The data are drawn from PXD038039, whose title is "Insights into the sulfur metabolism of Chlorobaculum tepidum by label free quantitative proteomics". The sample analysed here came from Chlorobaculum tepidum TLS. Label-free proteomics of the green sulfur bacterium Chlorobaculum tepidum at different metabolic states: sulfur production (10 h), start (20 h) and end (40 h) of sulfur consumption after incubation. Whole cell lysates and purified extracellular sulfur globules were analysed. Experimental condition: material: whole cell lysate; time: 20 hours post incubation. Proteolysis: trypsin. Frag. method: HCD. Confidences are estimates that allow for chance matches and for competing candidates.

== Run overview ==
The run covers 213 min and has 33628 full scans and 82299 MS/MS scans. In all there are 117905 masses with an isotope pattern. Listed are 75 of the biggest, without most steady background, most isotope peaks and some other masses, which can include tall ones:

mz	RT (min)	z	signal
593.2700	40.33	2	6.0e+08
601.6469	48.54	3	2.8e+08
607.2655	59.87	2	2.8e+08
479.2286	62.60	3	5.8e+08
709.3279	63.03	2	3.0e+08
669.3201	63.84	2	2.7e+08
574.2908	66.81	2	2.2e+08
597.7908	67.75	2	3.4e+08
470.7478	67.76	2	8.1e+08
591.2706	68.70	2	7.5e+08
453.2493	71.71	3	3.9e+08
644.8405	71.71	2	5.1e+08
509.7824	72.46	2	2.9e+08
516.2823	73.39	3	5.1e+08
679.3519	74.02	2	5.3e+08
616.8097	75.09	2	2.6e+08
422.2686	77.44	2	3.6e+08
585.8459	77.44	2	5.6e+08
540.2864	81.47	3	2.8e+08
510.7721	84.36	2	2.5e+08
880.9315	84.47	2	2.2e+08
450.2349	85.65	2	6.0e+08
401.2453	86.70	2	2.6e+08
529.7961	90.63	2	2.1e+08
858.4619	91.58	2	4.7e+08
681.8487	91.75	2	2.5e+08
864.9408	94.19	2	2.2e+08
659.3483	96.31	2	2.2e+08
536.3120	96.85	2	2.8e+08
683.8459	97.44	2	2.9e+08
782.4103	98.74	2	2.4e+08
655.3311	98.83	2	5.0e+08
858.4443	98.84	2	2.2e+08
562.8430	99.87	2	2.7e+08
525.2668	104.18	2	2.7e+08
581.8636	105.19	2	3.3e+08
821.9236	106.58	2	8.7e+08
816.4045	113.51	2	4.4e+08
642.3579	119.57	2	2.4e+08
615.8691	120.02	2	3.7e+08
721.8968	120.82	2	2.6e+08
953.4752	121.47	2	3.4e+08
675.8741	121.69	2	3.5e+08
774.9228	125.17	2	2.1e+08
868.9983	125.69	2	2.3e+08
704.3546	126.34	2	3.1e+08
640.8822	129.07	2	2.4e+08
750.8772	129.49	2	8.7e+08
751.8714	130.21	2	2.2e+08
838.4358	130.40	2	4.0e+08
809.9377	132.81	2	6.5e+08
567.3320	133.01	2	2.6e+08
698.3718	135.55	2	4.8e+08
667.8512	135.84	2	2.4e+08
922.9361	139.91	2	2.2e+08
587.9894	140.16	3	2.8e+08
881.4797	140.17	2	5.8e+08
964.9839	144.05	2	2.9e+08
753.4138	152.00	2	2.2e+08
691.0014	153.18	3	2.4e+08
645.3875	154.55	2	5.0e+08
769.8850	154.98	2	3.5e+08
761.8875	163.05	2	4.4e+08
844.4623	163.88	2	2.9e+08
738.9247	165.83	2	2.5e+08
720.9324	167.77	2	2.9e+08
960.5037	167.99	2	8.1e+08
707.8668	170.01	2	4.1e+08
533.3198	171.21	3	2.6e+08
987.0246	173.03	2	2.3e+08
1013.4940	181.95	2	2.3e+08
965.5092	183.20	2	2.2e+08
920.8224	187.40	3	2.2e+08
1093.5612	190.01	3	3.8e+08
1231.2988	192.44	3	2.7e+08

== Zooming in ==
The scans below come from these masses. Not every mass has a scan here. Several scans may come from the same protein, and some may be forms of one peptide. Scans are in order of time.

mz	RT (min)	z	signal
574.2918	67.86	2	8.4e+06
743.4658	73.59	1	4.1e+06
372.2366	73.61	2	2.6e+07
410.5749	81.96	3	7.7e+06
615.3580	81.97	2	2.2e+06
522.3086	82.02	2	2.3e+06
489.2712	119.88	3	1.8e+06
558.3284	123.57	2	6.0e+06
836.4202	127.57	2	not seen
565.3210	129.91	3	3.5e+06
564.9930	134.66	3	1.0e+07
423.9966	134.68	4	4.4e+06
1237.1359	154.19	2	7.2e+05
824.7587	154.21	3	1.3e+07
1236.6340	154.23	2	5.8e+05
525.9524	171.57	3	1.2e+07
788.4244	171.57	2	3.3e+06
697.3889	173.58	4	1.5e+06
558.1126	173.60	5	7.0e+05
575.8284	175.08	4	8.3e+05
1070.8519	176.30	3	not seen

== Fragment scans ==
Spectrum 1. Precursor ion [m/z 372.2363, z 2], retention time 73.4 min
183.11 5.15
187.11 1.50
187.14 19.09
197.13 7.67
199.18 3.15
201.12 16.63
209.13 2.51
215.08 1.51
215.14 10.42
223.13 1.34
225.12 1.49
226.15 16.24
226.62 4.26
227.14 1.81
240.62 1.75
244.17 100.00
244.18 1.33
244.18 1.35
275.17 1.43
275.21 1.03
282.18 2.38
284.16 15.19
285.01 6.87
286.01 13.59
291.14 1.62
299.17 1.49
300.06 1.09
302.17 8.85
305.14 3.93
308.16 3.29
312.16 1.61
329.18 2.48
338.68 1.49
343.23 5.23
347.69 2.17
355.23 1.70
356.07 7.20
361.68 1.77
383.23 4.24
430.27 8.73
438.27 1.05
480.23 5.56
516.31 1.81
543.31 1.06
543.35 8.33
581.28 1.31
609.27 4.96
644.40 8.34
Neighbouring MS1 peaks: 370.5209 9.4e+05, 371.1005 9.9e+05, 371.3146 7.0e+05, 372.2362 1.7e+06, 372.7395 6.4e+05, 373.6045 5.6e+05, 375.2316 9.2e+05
Ranked matches:
  VTISVPK, probability 0.99
Source protein: Transcription elongation factor GreA (greA, Q8KCH5)
Marked peaks: 183.11 -> b2-H2O, 187.11 -> internal-SV, 187.14 -> internal-TI-CO, 197.13 -> internal-VP, 201.12 -> b2, 215.14 -> internal-TI, 226.15 -> y2-H2O, 227.14 -> y2-NH3, 244.17 -> y2, 284.16 -> internal-SVP, 302.17 -> internal-TIS, 343.23 -> y3, 383.23 -> b4-H2O, 430.27 -> y4, 543.35 -> y5, 644.40 -> y6

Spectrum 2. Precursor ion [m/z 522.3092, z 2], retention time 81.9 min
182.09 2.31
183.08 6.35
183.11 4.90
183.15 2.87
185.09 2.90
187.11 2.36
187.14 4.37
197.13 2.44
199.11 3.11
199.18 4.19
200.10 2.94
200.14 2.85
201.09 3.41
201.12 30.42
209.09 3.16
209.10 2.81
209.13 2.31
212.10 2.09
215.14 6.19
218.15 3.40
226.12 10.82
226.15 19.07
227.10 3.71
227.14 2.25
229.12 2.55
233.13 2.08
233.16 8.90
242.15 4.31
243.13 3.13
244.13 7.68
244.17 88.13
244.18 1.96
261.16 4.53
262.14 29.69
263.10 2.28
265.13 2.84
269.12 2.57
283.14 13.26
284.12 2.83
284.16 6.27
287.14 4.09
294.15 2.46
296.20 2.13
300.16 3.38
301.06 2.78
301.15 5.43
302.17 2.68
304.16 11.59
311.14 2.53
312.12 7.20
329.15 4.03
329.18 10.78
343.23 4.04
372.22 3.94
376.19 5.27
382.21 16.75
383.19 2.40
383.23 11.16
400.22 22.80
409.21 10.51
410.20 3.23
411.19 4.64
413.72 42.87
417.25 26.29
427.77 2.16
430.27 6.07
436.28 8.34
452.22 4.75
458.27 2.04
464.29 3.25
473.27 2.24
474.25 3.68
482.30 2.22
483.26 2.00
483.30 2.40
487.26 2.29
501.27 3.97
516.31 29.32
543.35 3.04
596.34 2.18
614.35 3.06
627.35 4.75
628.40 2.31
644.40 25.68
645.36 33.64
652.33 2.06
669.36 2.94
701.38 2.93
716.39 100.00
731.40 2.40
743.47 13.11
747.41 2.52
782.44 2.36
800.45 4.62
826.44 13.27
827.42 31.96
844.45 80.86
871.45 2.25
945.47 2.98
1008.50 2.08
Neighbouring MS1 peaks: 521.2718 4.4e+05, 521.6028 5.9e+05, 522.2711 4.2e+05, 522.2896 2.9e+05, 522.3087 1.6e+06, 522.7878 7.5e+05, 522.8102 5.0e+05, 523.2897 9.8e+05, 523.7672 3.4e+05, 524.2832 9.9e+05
Against scan 1, the neutral mass is about 300.15 Da heavier. Shared peaks include scan 1's y2, y3, y4, y5 and y6. Shifted by that mass: that scan's b2 to 501.27 (b5 here).
Ranked matches:
  GDKVTISVPK, probability 0.99
Source protein: Transcription elongation factor GreA (greA, Q8KCH5)
Marked peaks: 226.15 -> y2-H2O, 227.14 -> y2-NH3, 244.17 -> y2, 283.14 -> b3-H2O, 284.12 -> b3-NH3, 284.16 -> internal-SVP, 301.15 -> b3, 302.17 -> internal-TIS, 343.23 -> y3, 372.22 -> a4, 382.21 -> b4-H2O, 383.19 -> b4-NH3, 400.22 -> b4, 427.77 -> y8-NH3(2+), 430.27 -> y4, 436.28 -> y8(2+), 473.27 -> a5, 483.26 -> b5-H2O, 501.27 -> b5, 543.35 -> y5, 596.34 -> b6-H2O, 614.35 -> b6, 644.40 -> y6, 701.38 -> b7, 743.47 -> y7, 782.44 -> b8-H2O, 800.45 -> b8

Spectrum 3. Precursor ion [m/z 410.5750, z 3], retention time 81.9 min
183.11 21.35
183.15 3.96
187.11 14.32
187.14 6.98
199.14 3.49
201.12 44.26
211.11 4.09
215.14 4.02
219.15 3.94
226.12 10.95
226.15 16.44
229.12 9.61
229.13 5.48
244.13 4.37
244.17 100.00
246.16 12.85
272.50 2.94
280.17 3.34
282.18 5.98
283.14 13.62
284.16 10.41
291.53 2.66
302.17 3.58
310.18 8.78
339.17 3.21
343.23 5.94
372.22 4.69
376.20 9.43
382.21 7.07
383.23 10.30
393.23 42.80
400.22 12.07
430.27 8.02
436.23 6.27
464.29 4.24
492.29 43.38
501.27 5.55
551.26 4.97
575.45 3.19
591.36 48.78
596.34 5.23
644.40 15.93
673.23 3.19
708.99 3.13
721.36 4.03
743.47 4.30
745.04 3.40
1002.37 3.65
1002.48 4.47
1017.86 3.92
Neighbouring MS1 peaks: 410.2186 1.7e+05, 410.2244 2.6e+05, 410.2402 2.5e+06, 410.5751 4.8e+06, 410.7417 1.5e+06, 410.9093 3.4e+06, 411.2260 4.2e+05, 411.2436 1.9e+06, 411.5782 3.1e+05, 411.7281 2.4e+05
Relative to scan 2, the neutral mass is about 186.10 Da heavier. Shared peaks include scan 2's y2, y3, y4, y6 and y7.
Ranked matches:
  SVGDKVTISVPK, probability 0.99
Source protein: Transcription elongation factor GreA (greA, Q8KCH5)
Marked peaks: 187.11 -> b2, 226.12 -> b3-H2O, 226.15 -> y2-H2O, 244.13 -> b3, 244.17 -> y2, 284.16 -> internal-SVP, 302.17 -> internal-TIS, 343.23 -> y3, 400.22 -> internal-VGDK, 430.27 -> y4, 644.40 -> y6, 743.47 -> y7

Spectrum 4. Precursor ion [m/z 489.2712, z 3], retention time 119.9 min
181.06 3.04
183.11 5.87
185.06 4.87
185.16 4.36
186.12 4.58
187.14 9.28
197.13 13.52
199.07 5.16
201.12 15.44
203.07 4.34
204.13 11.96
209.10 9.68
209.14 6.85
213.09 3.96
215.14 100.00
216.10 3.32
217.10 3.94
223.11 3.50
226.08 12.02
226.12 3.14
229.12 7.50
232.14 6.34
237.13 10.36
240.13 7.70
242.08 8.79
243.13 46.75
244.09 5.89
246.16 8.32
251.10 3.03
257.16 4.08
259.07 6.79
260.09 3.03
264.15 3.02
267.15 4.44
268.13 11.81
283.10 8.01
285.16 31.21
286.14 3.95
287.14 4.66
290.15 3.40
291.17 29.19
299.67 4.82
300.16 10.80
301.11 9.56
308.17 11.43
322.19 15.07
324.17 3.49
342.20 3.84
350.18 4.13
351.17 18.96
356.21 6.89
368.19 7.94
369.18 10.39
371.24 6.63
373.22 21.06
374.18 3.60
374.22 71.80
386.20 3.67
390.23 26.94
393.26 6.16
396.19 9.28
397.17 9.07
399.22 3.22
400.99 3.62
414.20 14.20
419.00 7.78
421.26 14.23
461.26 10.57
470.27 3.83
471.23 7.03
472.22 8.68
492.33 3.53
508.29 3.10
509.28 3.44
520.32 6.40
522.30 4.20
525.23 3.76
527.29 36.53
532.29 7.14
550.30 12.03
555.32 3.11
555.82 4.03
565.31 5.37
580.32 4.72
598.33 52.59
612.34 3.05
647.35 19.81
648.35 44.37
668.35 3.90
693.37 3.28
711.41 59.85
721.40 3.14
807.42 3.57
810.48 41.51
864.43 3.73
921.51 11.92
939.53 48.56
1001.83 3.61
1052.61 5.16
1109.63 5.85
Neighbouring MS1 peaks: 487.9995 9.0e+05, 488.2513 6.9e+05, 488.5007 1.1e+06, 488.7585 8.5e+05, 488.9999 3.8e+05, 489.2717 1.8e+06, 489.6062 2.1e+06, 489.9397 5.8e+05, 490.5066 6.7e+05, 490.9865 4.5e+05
Ranked matches:
  LENGLEVLAHVSGK, probability 0.99
Source protein: Translation initiation factor IF-1 (infA, Q8KAJ3)
Marked peaks: 186.12 -> y2-H2O, 201.12 -> internal-EV-CO, 204.13 -> y2, 209.10 -> internal-AH, 209.14 -> internal-HV-CO, 215.14 -> a2, 216.10 -> internal-EN-CO, 226.08 -> internal-EN-H2O, 229.12 -> internal-EV, 237.13 -> internal-HV, 243.13 -> b2, 244.09 -> internal-EN, 264.15 -> y5(2+), 283.10 -> internal-ENG-H2O, 285.16 -> internal-NGL, 291.17 -> y3, 299.67 -> y6(2+), 300.16 -> internal-GLE, 301.11 -> internal-ENG, 308.17 -> internal-AHV, 322.19 -> internal-LAH, 324.17 -> internal-HVS, 342.20 -> internal-LEV, 356.21 -> y7(2+), 386.20 -> a4, 390.23 -> y4, 396.19 -> b4-H2O, 397.17 -> b4-NH3, 399.22 -> internal-GLEV, 414.20 -> b4, 421.26 -> internal-VLAH, 461.26 -> y9-H2O(2+), 470.27 -> y9(2+), 509.28 -> y5-H2O, 527.29 -> y5, 555.32 -> y11(2+), 555.82 -> y11(2+) M+1, 580.32 -> y6-H2O, 598.33 -> y6, 612.34 -> y12(2+), 668.35 -> y13-NH3(2+), 711.41 -> y7, 810.48 -> y8, 1052.61 -> y10, 1109.63 -> y11

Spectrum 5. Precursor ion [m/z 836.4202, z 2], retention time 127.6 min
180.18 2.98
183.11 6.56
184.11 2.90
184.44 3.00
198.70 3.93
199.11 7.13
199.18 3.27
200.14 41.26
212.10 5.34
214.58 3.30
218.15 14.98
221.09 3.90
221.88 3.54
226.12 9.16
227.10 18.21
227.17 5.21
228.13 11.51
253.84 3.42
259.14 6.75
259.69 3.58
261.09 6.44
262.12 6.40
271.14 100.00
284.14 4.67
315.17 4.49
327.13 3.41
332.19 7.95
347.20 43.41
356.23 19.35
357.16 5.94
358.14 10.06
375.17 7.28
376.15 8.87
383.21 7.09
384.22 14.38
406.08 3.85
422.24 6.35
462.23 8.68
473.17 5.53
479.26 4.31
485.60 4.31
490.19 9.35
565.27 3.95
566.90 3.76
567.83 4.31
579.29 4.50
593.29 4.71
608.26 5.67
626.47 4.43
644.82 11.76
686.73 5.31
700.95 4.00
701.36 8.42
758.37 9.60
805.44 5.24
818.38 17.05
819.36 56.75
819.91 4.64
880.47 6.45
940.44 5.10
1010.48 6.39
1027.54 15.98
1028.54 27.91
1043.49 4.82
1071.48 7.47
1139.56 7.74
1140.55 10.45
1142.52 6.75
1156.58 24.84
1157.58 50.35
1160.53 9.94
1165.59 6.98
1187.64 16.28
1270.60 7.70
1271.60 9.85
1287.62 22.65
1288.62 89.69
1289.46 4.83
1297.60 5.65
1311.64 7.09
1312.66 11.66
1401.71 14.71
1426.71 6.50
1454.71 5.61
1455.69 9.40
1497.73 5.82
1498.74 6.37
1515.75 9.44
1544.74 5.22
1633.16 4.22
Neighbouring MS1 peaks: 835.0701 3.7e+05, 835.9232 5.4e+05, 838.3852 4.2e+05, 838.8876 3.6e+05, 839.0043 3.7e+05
Ranked matches: no reliable match

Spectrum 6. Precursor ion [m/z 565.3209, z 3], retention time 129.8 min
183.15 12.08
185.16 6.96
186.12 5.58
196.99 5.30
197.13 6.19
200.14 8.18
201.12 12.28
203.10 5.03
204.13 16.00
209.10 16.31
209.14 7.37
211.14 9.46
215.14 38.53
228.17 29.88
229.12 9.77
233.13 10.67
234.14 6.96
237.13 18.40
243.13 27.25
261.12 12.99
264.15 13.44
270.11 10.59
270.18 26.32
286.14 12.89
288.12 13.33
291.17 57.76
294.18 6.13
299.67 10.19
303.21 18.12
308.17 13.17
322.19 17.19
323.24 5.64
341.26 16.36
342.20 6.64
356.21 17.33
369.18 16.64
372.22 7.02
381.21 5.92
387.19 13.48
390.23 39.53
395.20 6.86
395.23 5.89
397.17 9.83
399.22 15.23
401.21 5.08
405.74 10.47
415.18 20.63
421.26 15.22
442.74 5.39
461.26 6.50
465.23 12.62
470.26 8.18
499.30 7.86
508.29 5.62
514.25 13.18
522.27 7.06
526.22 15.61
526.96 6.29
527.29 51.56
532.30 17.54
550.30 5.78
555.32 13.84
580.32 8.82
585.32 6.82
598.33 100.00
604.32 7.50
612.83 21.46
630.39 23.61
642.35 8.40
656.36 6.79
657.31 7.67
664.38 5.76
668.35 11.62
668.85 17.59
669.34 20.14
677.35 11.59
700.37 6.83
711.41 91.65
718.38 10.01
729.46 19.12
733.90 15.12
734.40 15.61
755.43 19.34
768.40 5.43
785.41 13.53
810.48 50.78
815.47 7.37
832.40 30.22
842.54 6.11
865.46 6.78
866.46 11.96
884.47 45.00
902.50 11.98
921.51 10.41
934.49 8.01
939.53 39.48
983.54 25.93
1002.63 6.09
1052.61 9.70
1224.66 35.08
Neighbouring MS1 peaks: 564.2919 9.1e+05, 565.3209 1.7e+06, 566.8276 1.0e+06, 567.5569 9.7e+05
Compared with scan 4, the neutral mass is about 228.15 Da heavier. Shared peaks include that scan's y6, y6(2+), y7, y7(2+), y8, y9(2+), y10 and y11(2+). Shifted by that mass: that scan's b4 to 642.35 (b6 here).
Ranked matches:
  VKLEN(+0.98)GLEVLAHVSGK, probability 0.99
Source protein: Translation initiation factor IF-1 (infA, Q8KAJ3)
Marked peaks: 186.12 -> y2-H2O, 201.12 -> internal-EV-CO, 204.13 -> y2, 209.10 -> internal-AH, 209.14 -> internal-HV-CO, 211.14 -> b2-NH3, 215.14 -> internal-LE-CO, 228.17 -> b2, 229.12 -> internal-EV, 237.13 -> internal-HV, 243.13 -> internal-LE, 264.15 -> y5(2+), 286.14 -> internal-N(+0.98)GL, 291.17 -> y3, 299.67 -> y6(2+), 308.17 -> internal-AHV, 322.19 -> internal-LAH, 323.24 -> b3-H2O, 341.26 -> b3, 342.20 -> internal-LEV, 356.21 -> y7(2+), 372.22 -> y4-H2O, 390.23 -> y4, 395.20 -> internal-AHVS, 399.22 -> internal-GLEV, 405.74 -> y8(2+), 415.18 -> internal-LEN(+0.98)G, 421.26 -> internal-VLAH, 442.74 -> b8(2+), 461.26 -> y9-H2O(2+), 470.26 -> y9(2+), 527.29 -> y5, 532.30 -> y15(3+), 555.32 -> y11(2+), 580.32 -> y6-H2O, 585.32 -> b5, 598.33 -> y6, 604.32 -> y12-NH3(2+), 612.83 -> y12(2+), 642.35 -> b6, 668.35 -> y13-H2O(2+), 668.85 -> y13-H2O(2+) M+1, 677.35 -> y13(2+), 711.41 -> y7, 733.90 -> y14(2+), 734.40 -> y14(2+) M+1, 755.43 -> b7, 810.48 -> y8, 866.46 -> b8-H2O, 884.47 -> b8, 921.51 -> y9-H2O, 939.53 -> y9, 983.54 -> b9, 1052.61 -> y10, 1224.66 -> y12

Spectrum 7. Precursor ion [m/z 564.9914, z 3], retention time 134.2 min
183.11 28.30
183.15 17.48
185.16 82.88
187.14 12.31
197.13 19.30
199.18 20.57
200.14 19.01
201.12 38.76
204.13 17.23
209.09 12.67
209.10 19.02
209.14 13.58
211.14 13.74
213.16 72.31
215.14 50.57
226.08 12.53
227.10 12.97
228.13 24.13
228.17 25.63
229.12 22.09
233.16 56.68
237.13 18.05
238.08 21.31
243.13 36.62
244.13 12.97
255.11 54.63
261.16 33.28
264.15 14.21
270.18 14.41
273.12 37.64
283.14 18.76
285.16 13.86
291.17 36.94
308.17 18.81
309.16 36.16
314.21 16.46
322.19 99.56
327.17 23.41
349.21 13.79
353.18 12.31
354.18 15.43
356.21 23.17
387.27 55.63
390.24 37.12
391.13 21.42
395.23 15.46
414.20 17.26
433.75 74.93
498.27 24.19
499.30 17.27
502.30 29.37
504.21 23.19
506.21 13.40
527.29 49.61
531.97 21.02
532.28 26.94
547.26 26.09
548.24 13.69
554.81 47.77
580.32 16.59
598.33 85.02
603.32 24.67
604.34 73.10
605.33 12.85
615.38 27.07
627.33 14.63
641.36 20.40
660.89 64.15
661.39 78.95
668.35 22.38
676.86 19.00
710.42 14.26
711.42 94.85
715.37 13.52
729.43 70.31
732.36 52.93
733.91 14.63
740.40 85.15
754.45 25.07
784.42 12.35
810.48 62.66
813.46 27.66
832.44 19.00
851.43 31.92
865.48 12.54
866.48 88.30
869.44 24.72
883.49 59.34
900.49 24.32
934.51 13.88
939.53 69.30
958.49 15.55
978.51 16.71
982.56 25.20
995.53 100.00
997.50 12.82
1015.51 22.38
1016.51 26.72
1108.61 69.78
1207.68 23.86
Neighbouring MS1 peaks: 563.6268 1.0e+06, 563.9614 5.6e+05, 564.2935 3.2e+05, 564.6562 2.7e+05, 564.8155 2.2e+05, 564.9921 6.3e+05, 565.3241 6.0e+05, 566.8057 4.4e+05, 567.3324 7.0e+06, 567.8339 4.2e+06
Relative to scan 6, this peptide measures about 0.99 Da lighter. Recurring here: that scan's y4, y5, y5(2+), y6, y7, y7(2+), y8 and y9. Moved by the same mass, divided by the ion's charge: that scan's b6 to 641.36, b7 to 754.45, b8 to 883.49, b9 to 982.56, y13(2+) to 676.86.
Ranked matches:
  VKLENGLEVLAHVSGK, probability 0.99
Source protein: Translation initiation factor IF-1 (infA, Q8KAJ3)
Marked peaks: 204.13 -> y2, 211.14 -> b2-NH3, 228.17 -> b2, 244.13 -> internal-VSG, 264.15 -> y5(2+), 285.16 -> internal-NGL, 291.17 -> y3, 308.17 -> internal-AHV, 322.19 -> internal-LAH, 356.21 -> y7(2+), 390.24 -> y4, 414.20 -> internal-LENG, 527.29 -> y5, 531.97 -> y15(3+), 580.32 -> y6-H2O, 598.33 -> y6, 641.36 -> b6, 668.35 -> y13-NH3(2+), 676.86 -> y13(2+), 711.42 -> y7, 754.45 -> b7, 810.48 -> y8, 865.48 -> b8-H2O, 883.49 -> b8, 939.53 -> y9, 982.56 -> b9
Likely also present: M(+15.99)DQLIQLVEATQQR (3+), giving 504.21 -> b4, 532.28 -> y4, 603.32 -> y5, 732.36 -> y6

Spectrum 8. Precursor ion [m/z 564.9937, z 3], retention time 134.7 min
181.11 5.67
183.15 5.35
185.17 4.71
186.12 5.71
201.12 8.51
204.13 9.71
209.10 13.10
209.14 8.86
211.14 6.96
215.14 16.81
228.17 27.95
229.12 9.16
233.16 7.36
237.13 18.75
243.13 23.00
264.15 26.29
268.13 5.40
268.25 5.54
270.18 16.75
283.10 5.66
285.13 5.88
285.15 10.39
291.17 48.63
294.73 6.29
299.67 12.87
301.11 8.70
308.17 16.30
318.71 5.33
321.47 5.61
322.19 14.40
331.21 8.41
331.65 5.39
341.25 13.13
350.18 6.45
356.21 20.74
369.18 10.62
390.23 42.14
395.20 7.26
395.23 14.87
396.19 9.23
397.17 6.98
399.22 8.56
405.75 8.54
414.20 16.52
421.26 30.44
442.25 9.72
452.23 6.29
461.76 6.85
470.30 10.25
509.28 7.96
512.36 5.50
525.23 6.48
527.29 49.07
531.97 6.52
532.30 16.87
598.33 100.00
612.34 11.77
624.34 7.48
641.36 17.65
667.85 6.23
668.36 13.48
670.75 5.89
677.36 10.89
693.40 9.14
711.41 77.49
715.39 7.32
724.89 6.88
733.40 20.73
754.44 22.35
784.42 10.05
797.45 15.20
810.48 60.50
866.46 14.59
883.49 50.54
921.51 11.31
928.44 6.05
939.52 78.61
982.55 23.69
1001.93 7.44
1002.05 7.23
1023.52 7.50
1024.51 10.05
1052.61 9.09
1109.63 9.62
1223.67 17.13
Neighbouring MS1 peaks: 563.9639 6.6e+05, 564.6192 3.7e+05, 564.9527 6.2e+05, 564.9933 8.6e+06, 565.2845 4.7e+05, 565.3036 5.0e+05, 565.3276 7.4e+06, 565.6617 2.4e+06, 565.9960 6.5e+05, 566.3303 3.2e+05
The same precursor as scan 7. The peaks in common include that scan's y5, y5(2+), y6, y7, y7(2+), y8, y9 and y15(3+).
Ranked matches:
  VKLENGLEVLAHVSGK, probability 0.99
Source protein: Translation initiation factor IF-1 (infA, Q8KAJ3)
Marked peaks: 181.11 -> internal-AH-CO, 186.12 -> y2-H2O, 201.12 -> internal-EV-CO, 204.13 -> y2, 209.10 -> internal-AH, 209.14 -> internal-HV-CO, 211.14 -> b2-NH3, 215.14 -> internal-LE-CO, 228.17 -> b2, 229.12 -> internal-EV, 237.13 -> internal-HV, 243.13 -> internal-LE, 264.15 -> y5(2+), 283.10 -> internal-ENG-H2O, 285.15 -> internal-NGL, 291.17 -> y3, 299.67 -> y6(2+), 301.11 -> internal-ENG, 308.17 -> internal-AHV, 322.19 -> internal-LAH, 341.25 -> b3, 356.21 -> y7(2+), 390.23 -> y4, 395.20 -> internal-AHVS, 399.22 -> internal-GLEV, 405.75 -> y8(2+), 414.20 -> internal-LENG, 421.26 -> internal-VLAH, 442.25 -> b8(2+), 470.30 -> b4, 509.28 -> y5-H2O, 527.29 -> y5, 531.97 -> y15(3+), 598.33 -> y6, 612.34 -> y12(2+), 641.36 -> b6, 667.85 -> y13-H2O(2+), 693.40 -> y7-H2O, 711.41 -> y7, 724.89 -> y14-NH3(2+), 733.40 -> y14(2+), 754.44 -> b7, 797.45 -> y15(2+), 810.48 -> y8, 866.46 -> b8-NH3, 883.49 -> b8, 921.51 -> y9-H2O, 939.52 -> y9, 982.55 -> b9, 1052.61 -> y10, 1109.63 -> y11, 1223.67 -> y12

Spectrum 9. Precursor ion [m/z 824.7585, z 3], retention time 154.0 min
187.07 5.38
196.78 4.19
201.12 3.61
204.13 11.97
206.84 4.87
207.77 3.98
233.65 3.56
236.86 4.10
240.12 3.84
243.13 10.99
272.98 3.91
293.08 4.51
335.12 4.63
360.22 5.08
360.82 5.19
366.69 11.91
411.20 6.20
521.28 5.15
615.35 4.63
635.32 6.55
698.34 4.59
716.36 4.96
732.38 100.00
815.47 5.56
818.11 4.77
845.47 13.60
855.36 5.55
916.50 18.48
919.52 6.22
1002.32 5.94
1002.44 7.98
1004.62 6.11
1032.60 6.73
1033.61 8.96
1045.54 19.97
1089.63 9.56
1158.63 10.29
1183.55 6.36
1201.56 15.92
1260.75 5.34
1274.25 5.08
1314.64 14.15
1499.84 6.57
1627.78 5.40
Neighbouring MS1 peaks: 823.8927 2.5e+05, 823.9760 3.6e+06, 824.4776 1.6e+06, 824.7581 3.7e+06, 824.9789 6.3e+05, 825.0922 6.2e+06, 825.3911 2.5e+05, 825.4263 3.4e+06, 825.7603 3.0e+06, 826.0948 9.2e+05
Ranked matches:
  AKEESIEVEGEILEALPNAQFR, probability 0.90
Source protein: Translation initiation factor IF-1 (infA, Q8KAJ3)
Marked peaks: 187.07 -> internal-EG, 201.12 -> internal-SI, 243.13 -> internal-IE, 366.69 -> y6(2+), 411.20 -> internal-PNAQ, 521.28 -> y4, 635.32 -> y5, 732.38 -> y6, 845.47 -> y7, 916.50 -> y8, 1045.54 -> y9, 1158.63 -> y10, 1183.55 -> b11-H2O, 1201.56 -> b11, 1314.64 -> b12

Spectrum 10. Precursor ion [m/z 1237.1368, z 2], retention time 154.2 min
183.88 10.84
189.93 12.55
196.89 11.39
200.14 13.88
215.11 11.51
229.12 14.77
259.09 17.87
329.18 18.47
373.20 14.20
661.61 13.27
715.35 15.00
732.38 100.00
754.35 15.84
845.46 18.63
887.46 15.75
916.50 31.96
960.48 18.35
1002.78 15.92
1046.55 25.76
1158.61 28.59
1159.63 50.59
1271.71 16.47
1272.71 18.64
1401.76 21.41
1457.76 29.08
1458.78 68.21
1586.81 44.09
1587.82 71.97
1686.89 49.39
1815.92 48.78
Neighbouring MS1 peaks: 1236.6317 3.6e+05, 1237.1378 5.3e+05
Ranked matches:
  AKEESIEVEGEILEALPNAQFR via the M+1 peak, probability 0.90
Source protein: Translation initiation factor IF-1 (infA, Q8KAJ3)
Marked peaks: 200.14 -> b2, 329.18 -> b3, 715.35 -> y6-NH3, 732.38 -> y6, 845.46 -> y7, 916.50 -> y8, 1158.61 -> y10, 1271.71 -> y11, 1272.71 -> y11 M+1, 1457.76 -> y13, 1458.78 -> y13 M+1, 1586.81 -> y14, 1587.82 -> y14 M+1

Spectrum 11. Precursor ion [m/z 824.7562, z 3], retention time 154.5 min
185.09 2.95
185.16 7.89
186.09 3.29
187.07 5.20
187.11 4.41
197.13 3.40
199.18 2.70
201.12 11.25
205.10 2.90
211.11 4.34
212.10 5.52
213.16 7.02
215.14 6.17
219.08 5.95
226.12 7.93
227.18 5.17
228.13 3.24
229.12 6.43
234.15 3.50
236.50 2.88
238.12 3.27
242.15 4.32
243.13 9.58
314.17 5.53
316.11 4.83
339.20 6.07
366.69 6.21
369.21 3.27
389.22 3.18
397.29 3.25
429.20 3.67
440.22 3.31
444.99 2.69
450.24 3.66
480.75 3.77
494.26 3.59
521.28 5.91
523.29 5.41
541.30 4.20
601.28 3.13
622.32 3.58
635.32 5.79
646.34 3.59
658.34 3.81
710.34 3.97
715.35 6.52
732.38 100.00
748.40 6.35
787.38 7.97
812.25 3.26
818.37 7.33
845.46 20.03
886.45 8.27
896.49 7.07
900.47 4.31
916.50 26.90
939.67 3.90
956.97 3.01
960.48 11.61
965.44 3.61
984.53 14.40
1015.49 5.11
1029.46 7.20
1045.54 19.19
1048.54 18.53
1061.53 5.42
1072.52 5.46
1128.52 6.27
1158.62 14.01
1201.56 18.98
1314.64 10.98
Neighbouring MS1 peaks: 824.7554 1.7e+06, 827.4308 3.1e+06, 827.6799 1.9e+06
The same precursor as scan 9. The peaks in common include scan 9's y4, y5, y6, y6(2+), y7, y8, y9 and y10.
Ranked matches:
  AKEESIEVEGEILEALPNAQFR, probability 0.99
Source protein: Translation initiation factor IF-1 (infA, Q8KAJ3)
Marked peaks: 186.09 -> internal-NA, 187.07 -> internal-EG, 199.18 -> internal-IL-CO, 201.12 -> internal-SI, 211.11 -> internal-EV-H2O, 212.10 -> internal-PN, 215.14 -> internal-IE-CO, 227.18 -> internal-IL, 229.12 -> internal-EV, 243.13 -> internal-IE, 314.17 -> internal-LEA, 316.11 -> internal-EGE, 366.69 -> y6(2+), 429.20 -> internal-EGEI, 440.22 -> b4-H2O, 521.28 -> y4, 601.28 -> b11(2+), 635.32 -> y5, 658.34 -> b6, 715.35 -> y6-NH3, 732.38 -> y6, 787.38 -> b7, 845.46 -> y7, 886.45 -> b8, 916.50 -> y8, 1015.49 -> b9, 1045.54 -> y9, 1072.52 -> b10, 1158.62 -> y10, 1201.56 -> b11, 1314.64 -> b12

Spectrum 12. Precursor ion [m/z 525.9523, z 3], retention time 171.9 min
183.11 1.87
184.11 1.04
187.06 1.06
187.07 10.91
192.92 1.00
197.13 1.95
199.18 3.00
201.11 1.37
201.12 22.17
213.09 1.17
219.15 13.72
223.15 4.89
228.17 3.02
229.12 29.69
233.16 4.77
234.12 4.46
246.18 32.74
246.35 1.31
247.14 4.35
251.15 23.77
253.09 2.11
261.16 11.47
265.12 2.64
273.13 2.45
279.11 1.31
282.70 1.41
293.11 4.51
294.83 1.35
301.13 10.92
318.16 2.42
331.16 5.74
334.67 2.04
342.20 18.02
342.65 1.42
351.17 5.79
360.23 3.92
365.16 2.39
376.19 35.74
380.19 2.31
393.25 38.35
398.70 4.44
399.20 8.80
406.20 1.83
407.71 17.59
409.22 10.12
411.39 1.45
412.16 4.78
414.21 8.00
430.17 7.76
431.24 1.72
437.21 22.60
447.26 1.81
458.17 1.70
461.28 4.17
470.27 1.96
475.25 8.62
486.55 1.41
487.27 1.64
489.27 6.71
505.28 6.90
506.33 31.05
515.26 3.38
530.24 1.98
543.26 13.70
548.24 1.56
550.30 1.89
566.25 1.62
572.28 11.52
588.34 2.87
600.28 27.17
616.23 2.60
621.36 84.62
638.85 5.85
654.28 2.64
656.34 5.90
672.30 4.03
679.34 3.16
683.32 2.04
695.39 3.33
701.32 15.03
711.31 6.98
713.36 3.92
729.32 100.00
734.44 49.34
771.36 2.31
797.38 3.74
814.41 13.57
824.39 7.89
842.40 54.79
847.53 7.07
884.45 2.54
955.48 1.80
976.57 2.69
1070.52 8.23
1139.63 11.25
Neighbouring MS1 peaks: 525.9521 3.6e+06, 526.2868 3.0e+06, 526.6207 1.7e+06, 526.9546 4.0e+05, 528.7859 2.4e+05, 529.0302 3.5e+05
Ranked matches:
  GELHYEILDIFVK, probability 0.99
Source protein: Transcription elongation factor GreA (greA, Q8KCH5)
Marked peaks: 187.07 -> b2, 197.13 -> y3(2+), 201.12 -> internal-LD-CO, 219.15 -> internal-FV-CO, 223.15 -> internal-LH-CO, 228.17 -> y2-H2O, 229.12 -> internal-LD, 233.16 -> internal-IF-CO, 246.18 -> y2, 247.14 -> internal-FV, 251.15 -> internal-LH, 261.16 -> internal-IF, 265.12 -> internal-YE-CO, 273.13 -> internal-HY-CO, 293.11 -> internal-YE, 301.13 -> internal-HY, 342.20 -> internal-ILD, 360.23 -> internal-IFV, 365.16 -> b6(2+), 376.19 -> internal-DIF, 380.19 -> internal-ELH, 393.25 -> y3, 406.20 -> internal-YEI, 409.22 -> a4, 412.16 -> internal-HYE-H2O, 414.21 -> internal-LHY, 430.17 -> internal-HYE, 437.21 -> b4, 475.25 -> internal-DIFV, 489.27 -> internal-LDIF, 506.33 -> y4, 543.26 -> internal-ELHY, 572.28 -> a5, 600.28 -> b5, 621.36 -> y5, 638.85 -> y10(2+), 695.39 -> y11(2+), 701.32 -> a6, 711.31 -> b6-H2O, 729.32 -> b6, 734.44 -> y6, 814.41 -> a7, 824.39 -> b7-H2O, 842.40 -> b7, 847.53 -> y7, 955.48 -> b8, 976.57 -> y8, 1070.52 -> b9, 1139.63 -> y9

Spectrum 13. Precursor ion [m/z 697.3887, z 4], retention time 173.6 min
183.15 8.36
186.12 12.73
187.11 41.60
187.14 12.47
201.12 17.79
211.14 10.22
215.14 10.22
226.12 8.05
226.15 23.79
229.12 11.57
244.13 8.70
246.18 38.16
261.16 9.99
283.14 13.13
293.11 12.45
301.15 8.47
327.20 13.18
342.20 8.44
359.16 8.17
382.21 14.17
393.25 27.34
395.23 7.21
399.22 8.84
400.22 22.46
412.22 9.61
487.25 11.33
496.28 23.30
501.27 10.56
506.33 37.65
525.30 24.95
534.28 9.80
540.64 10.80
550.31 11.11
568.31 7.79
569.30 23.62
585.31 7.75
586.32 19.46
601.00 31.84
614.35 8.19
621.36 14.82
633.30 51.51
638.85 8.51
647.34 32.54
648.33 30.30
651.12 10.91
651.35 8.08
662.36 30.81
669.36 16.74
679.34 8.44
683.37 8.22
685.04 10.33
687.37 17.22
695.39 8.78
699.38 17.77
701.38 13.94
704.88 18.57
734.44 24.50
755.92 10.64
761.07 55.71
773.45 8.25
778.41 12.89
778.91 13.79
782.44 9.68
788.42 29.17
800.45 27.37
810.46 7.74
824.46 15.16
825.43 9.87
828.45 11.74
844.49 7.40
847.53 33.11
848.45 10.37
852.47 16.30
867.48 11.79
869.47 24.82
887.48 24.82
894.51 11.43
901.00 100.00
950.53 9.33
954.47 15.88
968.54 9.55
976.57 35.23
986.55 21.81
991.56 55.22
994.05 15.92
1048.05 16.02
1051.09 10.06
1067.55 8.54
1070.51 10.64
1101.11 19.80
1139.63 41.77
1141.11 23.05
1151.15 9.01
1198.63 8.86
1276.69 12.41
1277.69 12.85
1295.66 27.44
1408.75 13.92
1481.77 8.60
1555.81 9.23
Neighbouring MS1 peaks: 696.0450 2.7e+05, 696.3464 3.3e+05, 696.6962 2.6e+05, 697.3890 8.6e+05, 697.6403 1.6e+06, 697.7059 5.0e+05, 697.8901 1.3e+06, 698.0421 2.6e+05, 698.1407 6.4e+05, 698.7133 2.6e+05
Compared with scan 12, the neutral mass is about 1210.69 Da heavier. Recurring here: that scan's y4, y5, y6, y7, y8, y9, y10(2+) and y11(2+).
Ranked matches:
  SVGDKVTISVPKGELHYEILDIFVK, probability 0.99
Source protein: Transcription elongation factor GreA (greA, Q8KCH5)
Marked peaks: 186.12 -> internal-KG, 187.11 -> b2, 187.14 -> internal-TI-CO, 201.12 -> internal-VT, 215.14 -> internal-TI, 226.12 -> b3-H2O, 226.15 -> internal-PK, 229.12 -> internal-LD, 244.13 -> b3, 246.18 -> y2, 261.16 -> internal-IF, 293.11 -> internal-YE, 301.15 -> internal-GDK, 342.20 -> internal-ILD, 359.16 -> b4, 393.25 -> y3, 400.22 -> internal-VGDK, 412.22 -> internal-PKGE, 487.25 -> b5, 506.33 -> y4, 525.30 -> internal-PKGEL, 568.31 -> b6-H2O, 586.32 -> b6, 601.00 -> y15(3+), 621.36 -> y5, 638.85 -> y10(2+), 647.34 -> b18(3+), 662.36 -> internal-PKGELH, 669.36 -> b7-H2O, 685.04 -> b19(3+), 687.37 -> b7, 695.39 -> y11(2+), 699.38 -> b14(2+), 734.44 -> y6, 755.92 -> b15(2+), 761.07 -> b21(3+), 782.44 -> b8-H2O, 788.42 -> y13(2+), 800.45 -> b8, 824.46 -> b16(2+), 847.53 -> y7, 852.47 -> y14(2+), 867.48 -> y23(3+), 869.47 -> b9-H2O, 887.48 -> b9, 901.00 -> y15(2+), 950.53 -> y16(2+), 968.54 -> b10-H2O, 976.57 -> y8, 986.55 -> b10, 994.05 -> y17(2+), 1101.11 -> y19(2+), 1139.63 -> y9, 1141.11 -> b21(2+), 1276.69 -> y10, 1277.69 -> y10 M+1

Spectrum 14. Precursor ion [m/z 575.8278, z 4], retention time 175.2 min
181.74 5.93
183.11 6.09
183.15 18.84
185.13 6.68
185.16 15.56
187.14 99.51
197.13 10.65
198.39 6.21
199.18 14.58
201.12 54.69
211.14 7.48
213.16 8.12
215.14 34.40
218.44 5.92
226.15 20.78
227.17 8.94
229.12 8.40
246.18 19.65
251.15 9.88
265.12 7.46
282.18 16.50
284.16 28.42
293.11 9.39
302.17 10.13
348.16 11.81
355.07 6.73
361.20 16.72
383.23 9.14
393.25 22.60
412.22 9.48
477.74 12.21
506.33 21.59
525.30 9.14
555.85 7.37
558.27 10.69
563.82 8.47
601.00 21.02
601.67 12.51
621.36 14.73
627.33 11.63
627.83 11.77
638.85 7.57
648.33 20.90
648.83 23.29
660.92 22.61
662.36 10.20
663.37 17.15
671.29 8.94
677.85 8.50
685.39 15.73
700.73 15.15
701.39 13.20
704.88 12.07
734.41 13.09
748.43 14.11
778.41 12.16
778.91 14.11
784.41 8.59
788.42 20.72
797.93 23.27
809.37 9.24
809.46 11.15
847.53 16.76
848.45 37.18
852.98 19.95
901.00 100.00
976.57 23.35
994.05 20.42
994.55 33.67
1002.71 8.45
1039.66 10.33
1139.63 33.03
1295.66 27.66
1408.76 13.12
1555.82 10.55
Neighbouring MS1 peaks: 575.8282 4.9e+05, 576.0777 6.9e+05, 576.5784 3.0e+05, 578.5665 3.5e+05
Compared with scan 13, this peptide measures about 486.24 Da lighter. Shared peaks include scan 13's y7, y8, y9, y10(2+), y13(2+), y15(2+), y15(3+) and y17(2+). Moved by the same mass: scan 13's b7 to 201.12 (b2 here).
Ranked matches:
  VTISVPKGELHYEILDIFVK, probability 0.99
Source protein: Transcription elongation factor GreA (greA, Q8KCH5)
Marked peaks: 183.11 -> b2-H2O, 197.13 -> y3(2+), 201.12 -> b2, 246.18 -> y2, 284.16 -> internal-SVP, 302.17 -> internal-TIS, 383.23 -> b4-H2O, 393.25 -> y3, 412.22 -> internal-PKGE, 506.33 -> y4, 525.30 -> internal-PKGEL, 601.00 -> y15(3+), 621.36 -> y5, 638.85 -> y10(2+), 662.36 -> internal-PKGELH, 700.73 -> y18(3+), 734.41 -> y19(3+), 788.42 -> y13(2+), 847.53 -> y7, 901.00 -> y15(2+), 976.57 -> y8, 994.05 -> y17(2+), 994.55 -> y17(2+) M+1, 1139.63 -> y9

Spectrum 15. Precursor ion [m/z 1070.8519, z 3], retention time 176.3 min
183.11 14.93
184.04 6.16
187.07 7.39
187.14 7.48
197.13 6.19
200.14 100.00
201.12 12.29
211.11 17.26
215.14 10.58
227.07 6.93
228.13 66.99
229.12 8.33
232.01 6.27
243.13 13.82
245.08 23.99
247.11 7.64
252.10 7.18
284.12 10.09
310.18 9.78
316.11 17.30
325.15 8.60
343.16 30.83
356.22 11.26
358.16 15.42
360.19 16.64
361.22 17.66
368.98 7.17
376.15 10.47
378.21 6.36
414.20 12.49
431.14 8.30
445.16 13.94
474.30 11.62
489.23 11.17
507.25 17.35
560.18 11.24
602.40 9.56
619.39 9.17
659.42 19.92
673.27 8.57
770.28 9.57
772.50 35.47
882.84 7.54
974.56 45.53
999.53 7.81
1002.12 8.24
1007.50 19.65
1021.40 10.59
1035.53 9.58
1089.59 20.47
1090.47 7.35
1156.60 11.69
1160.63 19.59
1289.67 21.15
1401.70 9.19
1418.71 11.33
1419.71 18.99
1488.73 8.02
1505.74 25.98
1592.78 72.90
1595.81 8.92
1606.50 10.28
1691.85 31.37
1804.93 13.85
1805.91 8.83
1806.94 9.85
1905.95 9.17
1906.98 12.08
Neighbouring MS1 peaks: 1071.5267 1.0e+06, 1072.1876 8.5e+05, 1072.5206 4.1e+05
Ranked matches:
  NLDAEDEIIEYTLVSSEEADSDLGKISVR, probability 0.99
Source protein: Transcription elongation factor GreA (greA, Q8KCH5)
Marked peaks: 183.11 -> internal-IS-H2O, 187.07 -> internal-DA, 187.14 -> internal-TL-CO, 197.13 -> internal-TL-H2O, 200.14 -> a2, 201.12 -> internal-IS, 211.11 -> b2-NH3, 215.14 -> internal-TL, 227.07 -> internal-ED-H2O, 228.13 -> b2, 229.12 -> internal-LD, 243.13 -> internal-EI, 245.08 -> internal-ED, 316.11 -> internal-DAE, 325.15 -> b3-H2O, 343.16 -> b3, 356.22 -> internal-EII, 358.16 -> internal-DEI, 361.22 -> y3, 414.20 -> b4, 431.14 -> internal-DAED, 445.16 -> internal-AEDE, 474.30 -> y4, 507.25 -> internal-IEYT, 602.40 -> y5, 659.42 -> y6, 770.28 -> b7-NH3, 772.50 -> y7, 974.56 -> y9, 1089.59 -> y10, 1160.63 -> y11, 1289.67 -> y12, 1418.71 -> y13, 1419.71 -> y13 M+1, 1488.73 -> y14-NH3, 1505.74 -> y14, 1592.78 -> y15, 1691.85 -> y16, 1804.93 -> y17

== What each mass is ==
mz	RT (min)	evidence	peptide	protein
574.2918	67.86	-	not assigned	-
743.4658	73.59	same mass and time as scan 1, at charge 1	VTISVPK	greA
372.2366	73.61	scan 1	VTISVPK	greA
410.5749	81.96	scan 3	SVGDKVTISVPK	greA
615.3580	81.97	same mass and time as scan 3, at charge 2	SVGDKVTISVPK	greA
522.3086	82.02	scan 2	GDKVTISVPK	greA
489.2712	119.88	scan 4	LENGLEVLAHVSGK	infA
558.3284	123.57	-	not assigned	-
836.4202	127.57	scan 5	not assigned	-
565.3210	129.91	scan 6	VKLEN(+0.98)GLEVLAHVSGK	infA
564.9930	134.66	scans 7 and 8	VKLENGLEVLAHVSGK	infA
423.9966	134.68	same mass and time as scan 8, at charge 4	VKLENGLEVLAHVSGK	infA
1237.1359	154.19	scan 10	AKEESIEVEGEILEALPNAQFR via the M+1 peak	infA
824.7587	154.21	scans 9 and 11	AKEESIEVEGEILEALPNAQFR	infA
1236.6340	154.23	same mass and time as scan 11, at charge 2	AKEESIEVEGEILEALPNAQFR	infA
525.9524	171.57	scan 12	GELHYEILDIFVK	greA
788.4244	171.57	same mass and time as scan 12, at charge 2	GELHYEILDIFVK	greA
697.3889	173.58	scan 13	SVGDKVTISVPKGELHYEILDIFVK	greA
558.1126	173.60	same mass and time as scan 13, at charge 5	SVGDKVTISVPKGELHYEILDIFVK	greA
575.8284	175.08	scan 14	VTISVPKGELHYEILDIFVK	greA
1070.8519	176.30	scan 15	NLDAEDEIIEYTLVSSEEADSDLGKISVR	greA

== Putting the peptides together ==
- Scans 1, 2, 3, 12, 13, 14 and 15: 7 peptides of Transcription elongation factor GreA (greA, Q8KCH5). These scans cover residues 96-124 and 135-159 of its 159 residues.
- Scans 4, 6, 7, 8, 9, 10 and 11: 3 peptides of Translation initiation factor IF-1 (infA, Q8KAJ3). These scans cover residues 2-39 of its 72 residues.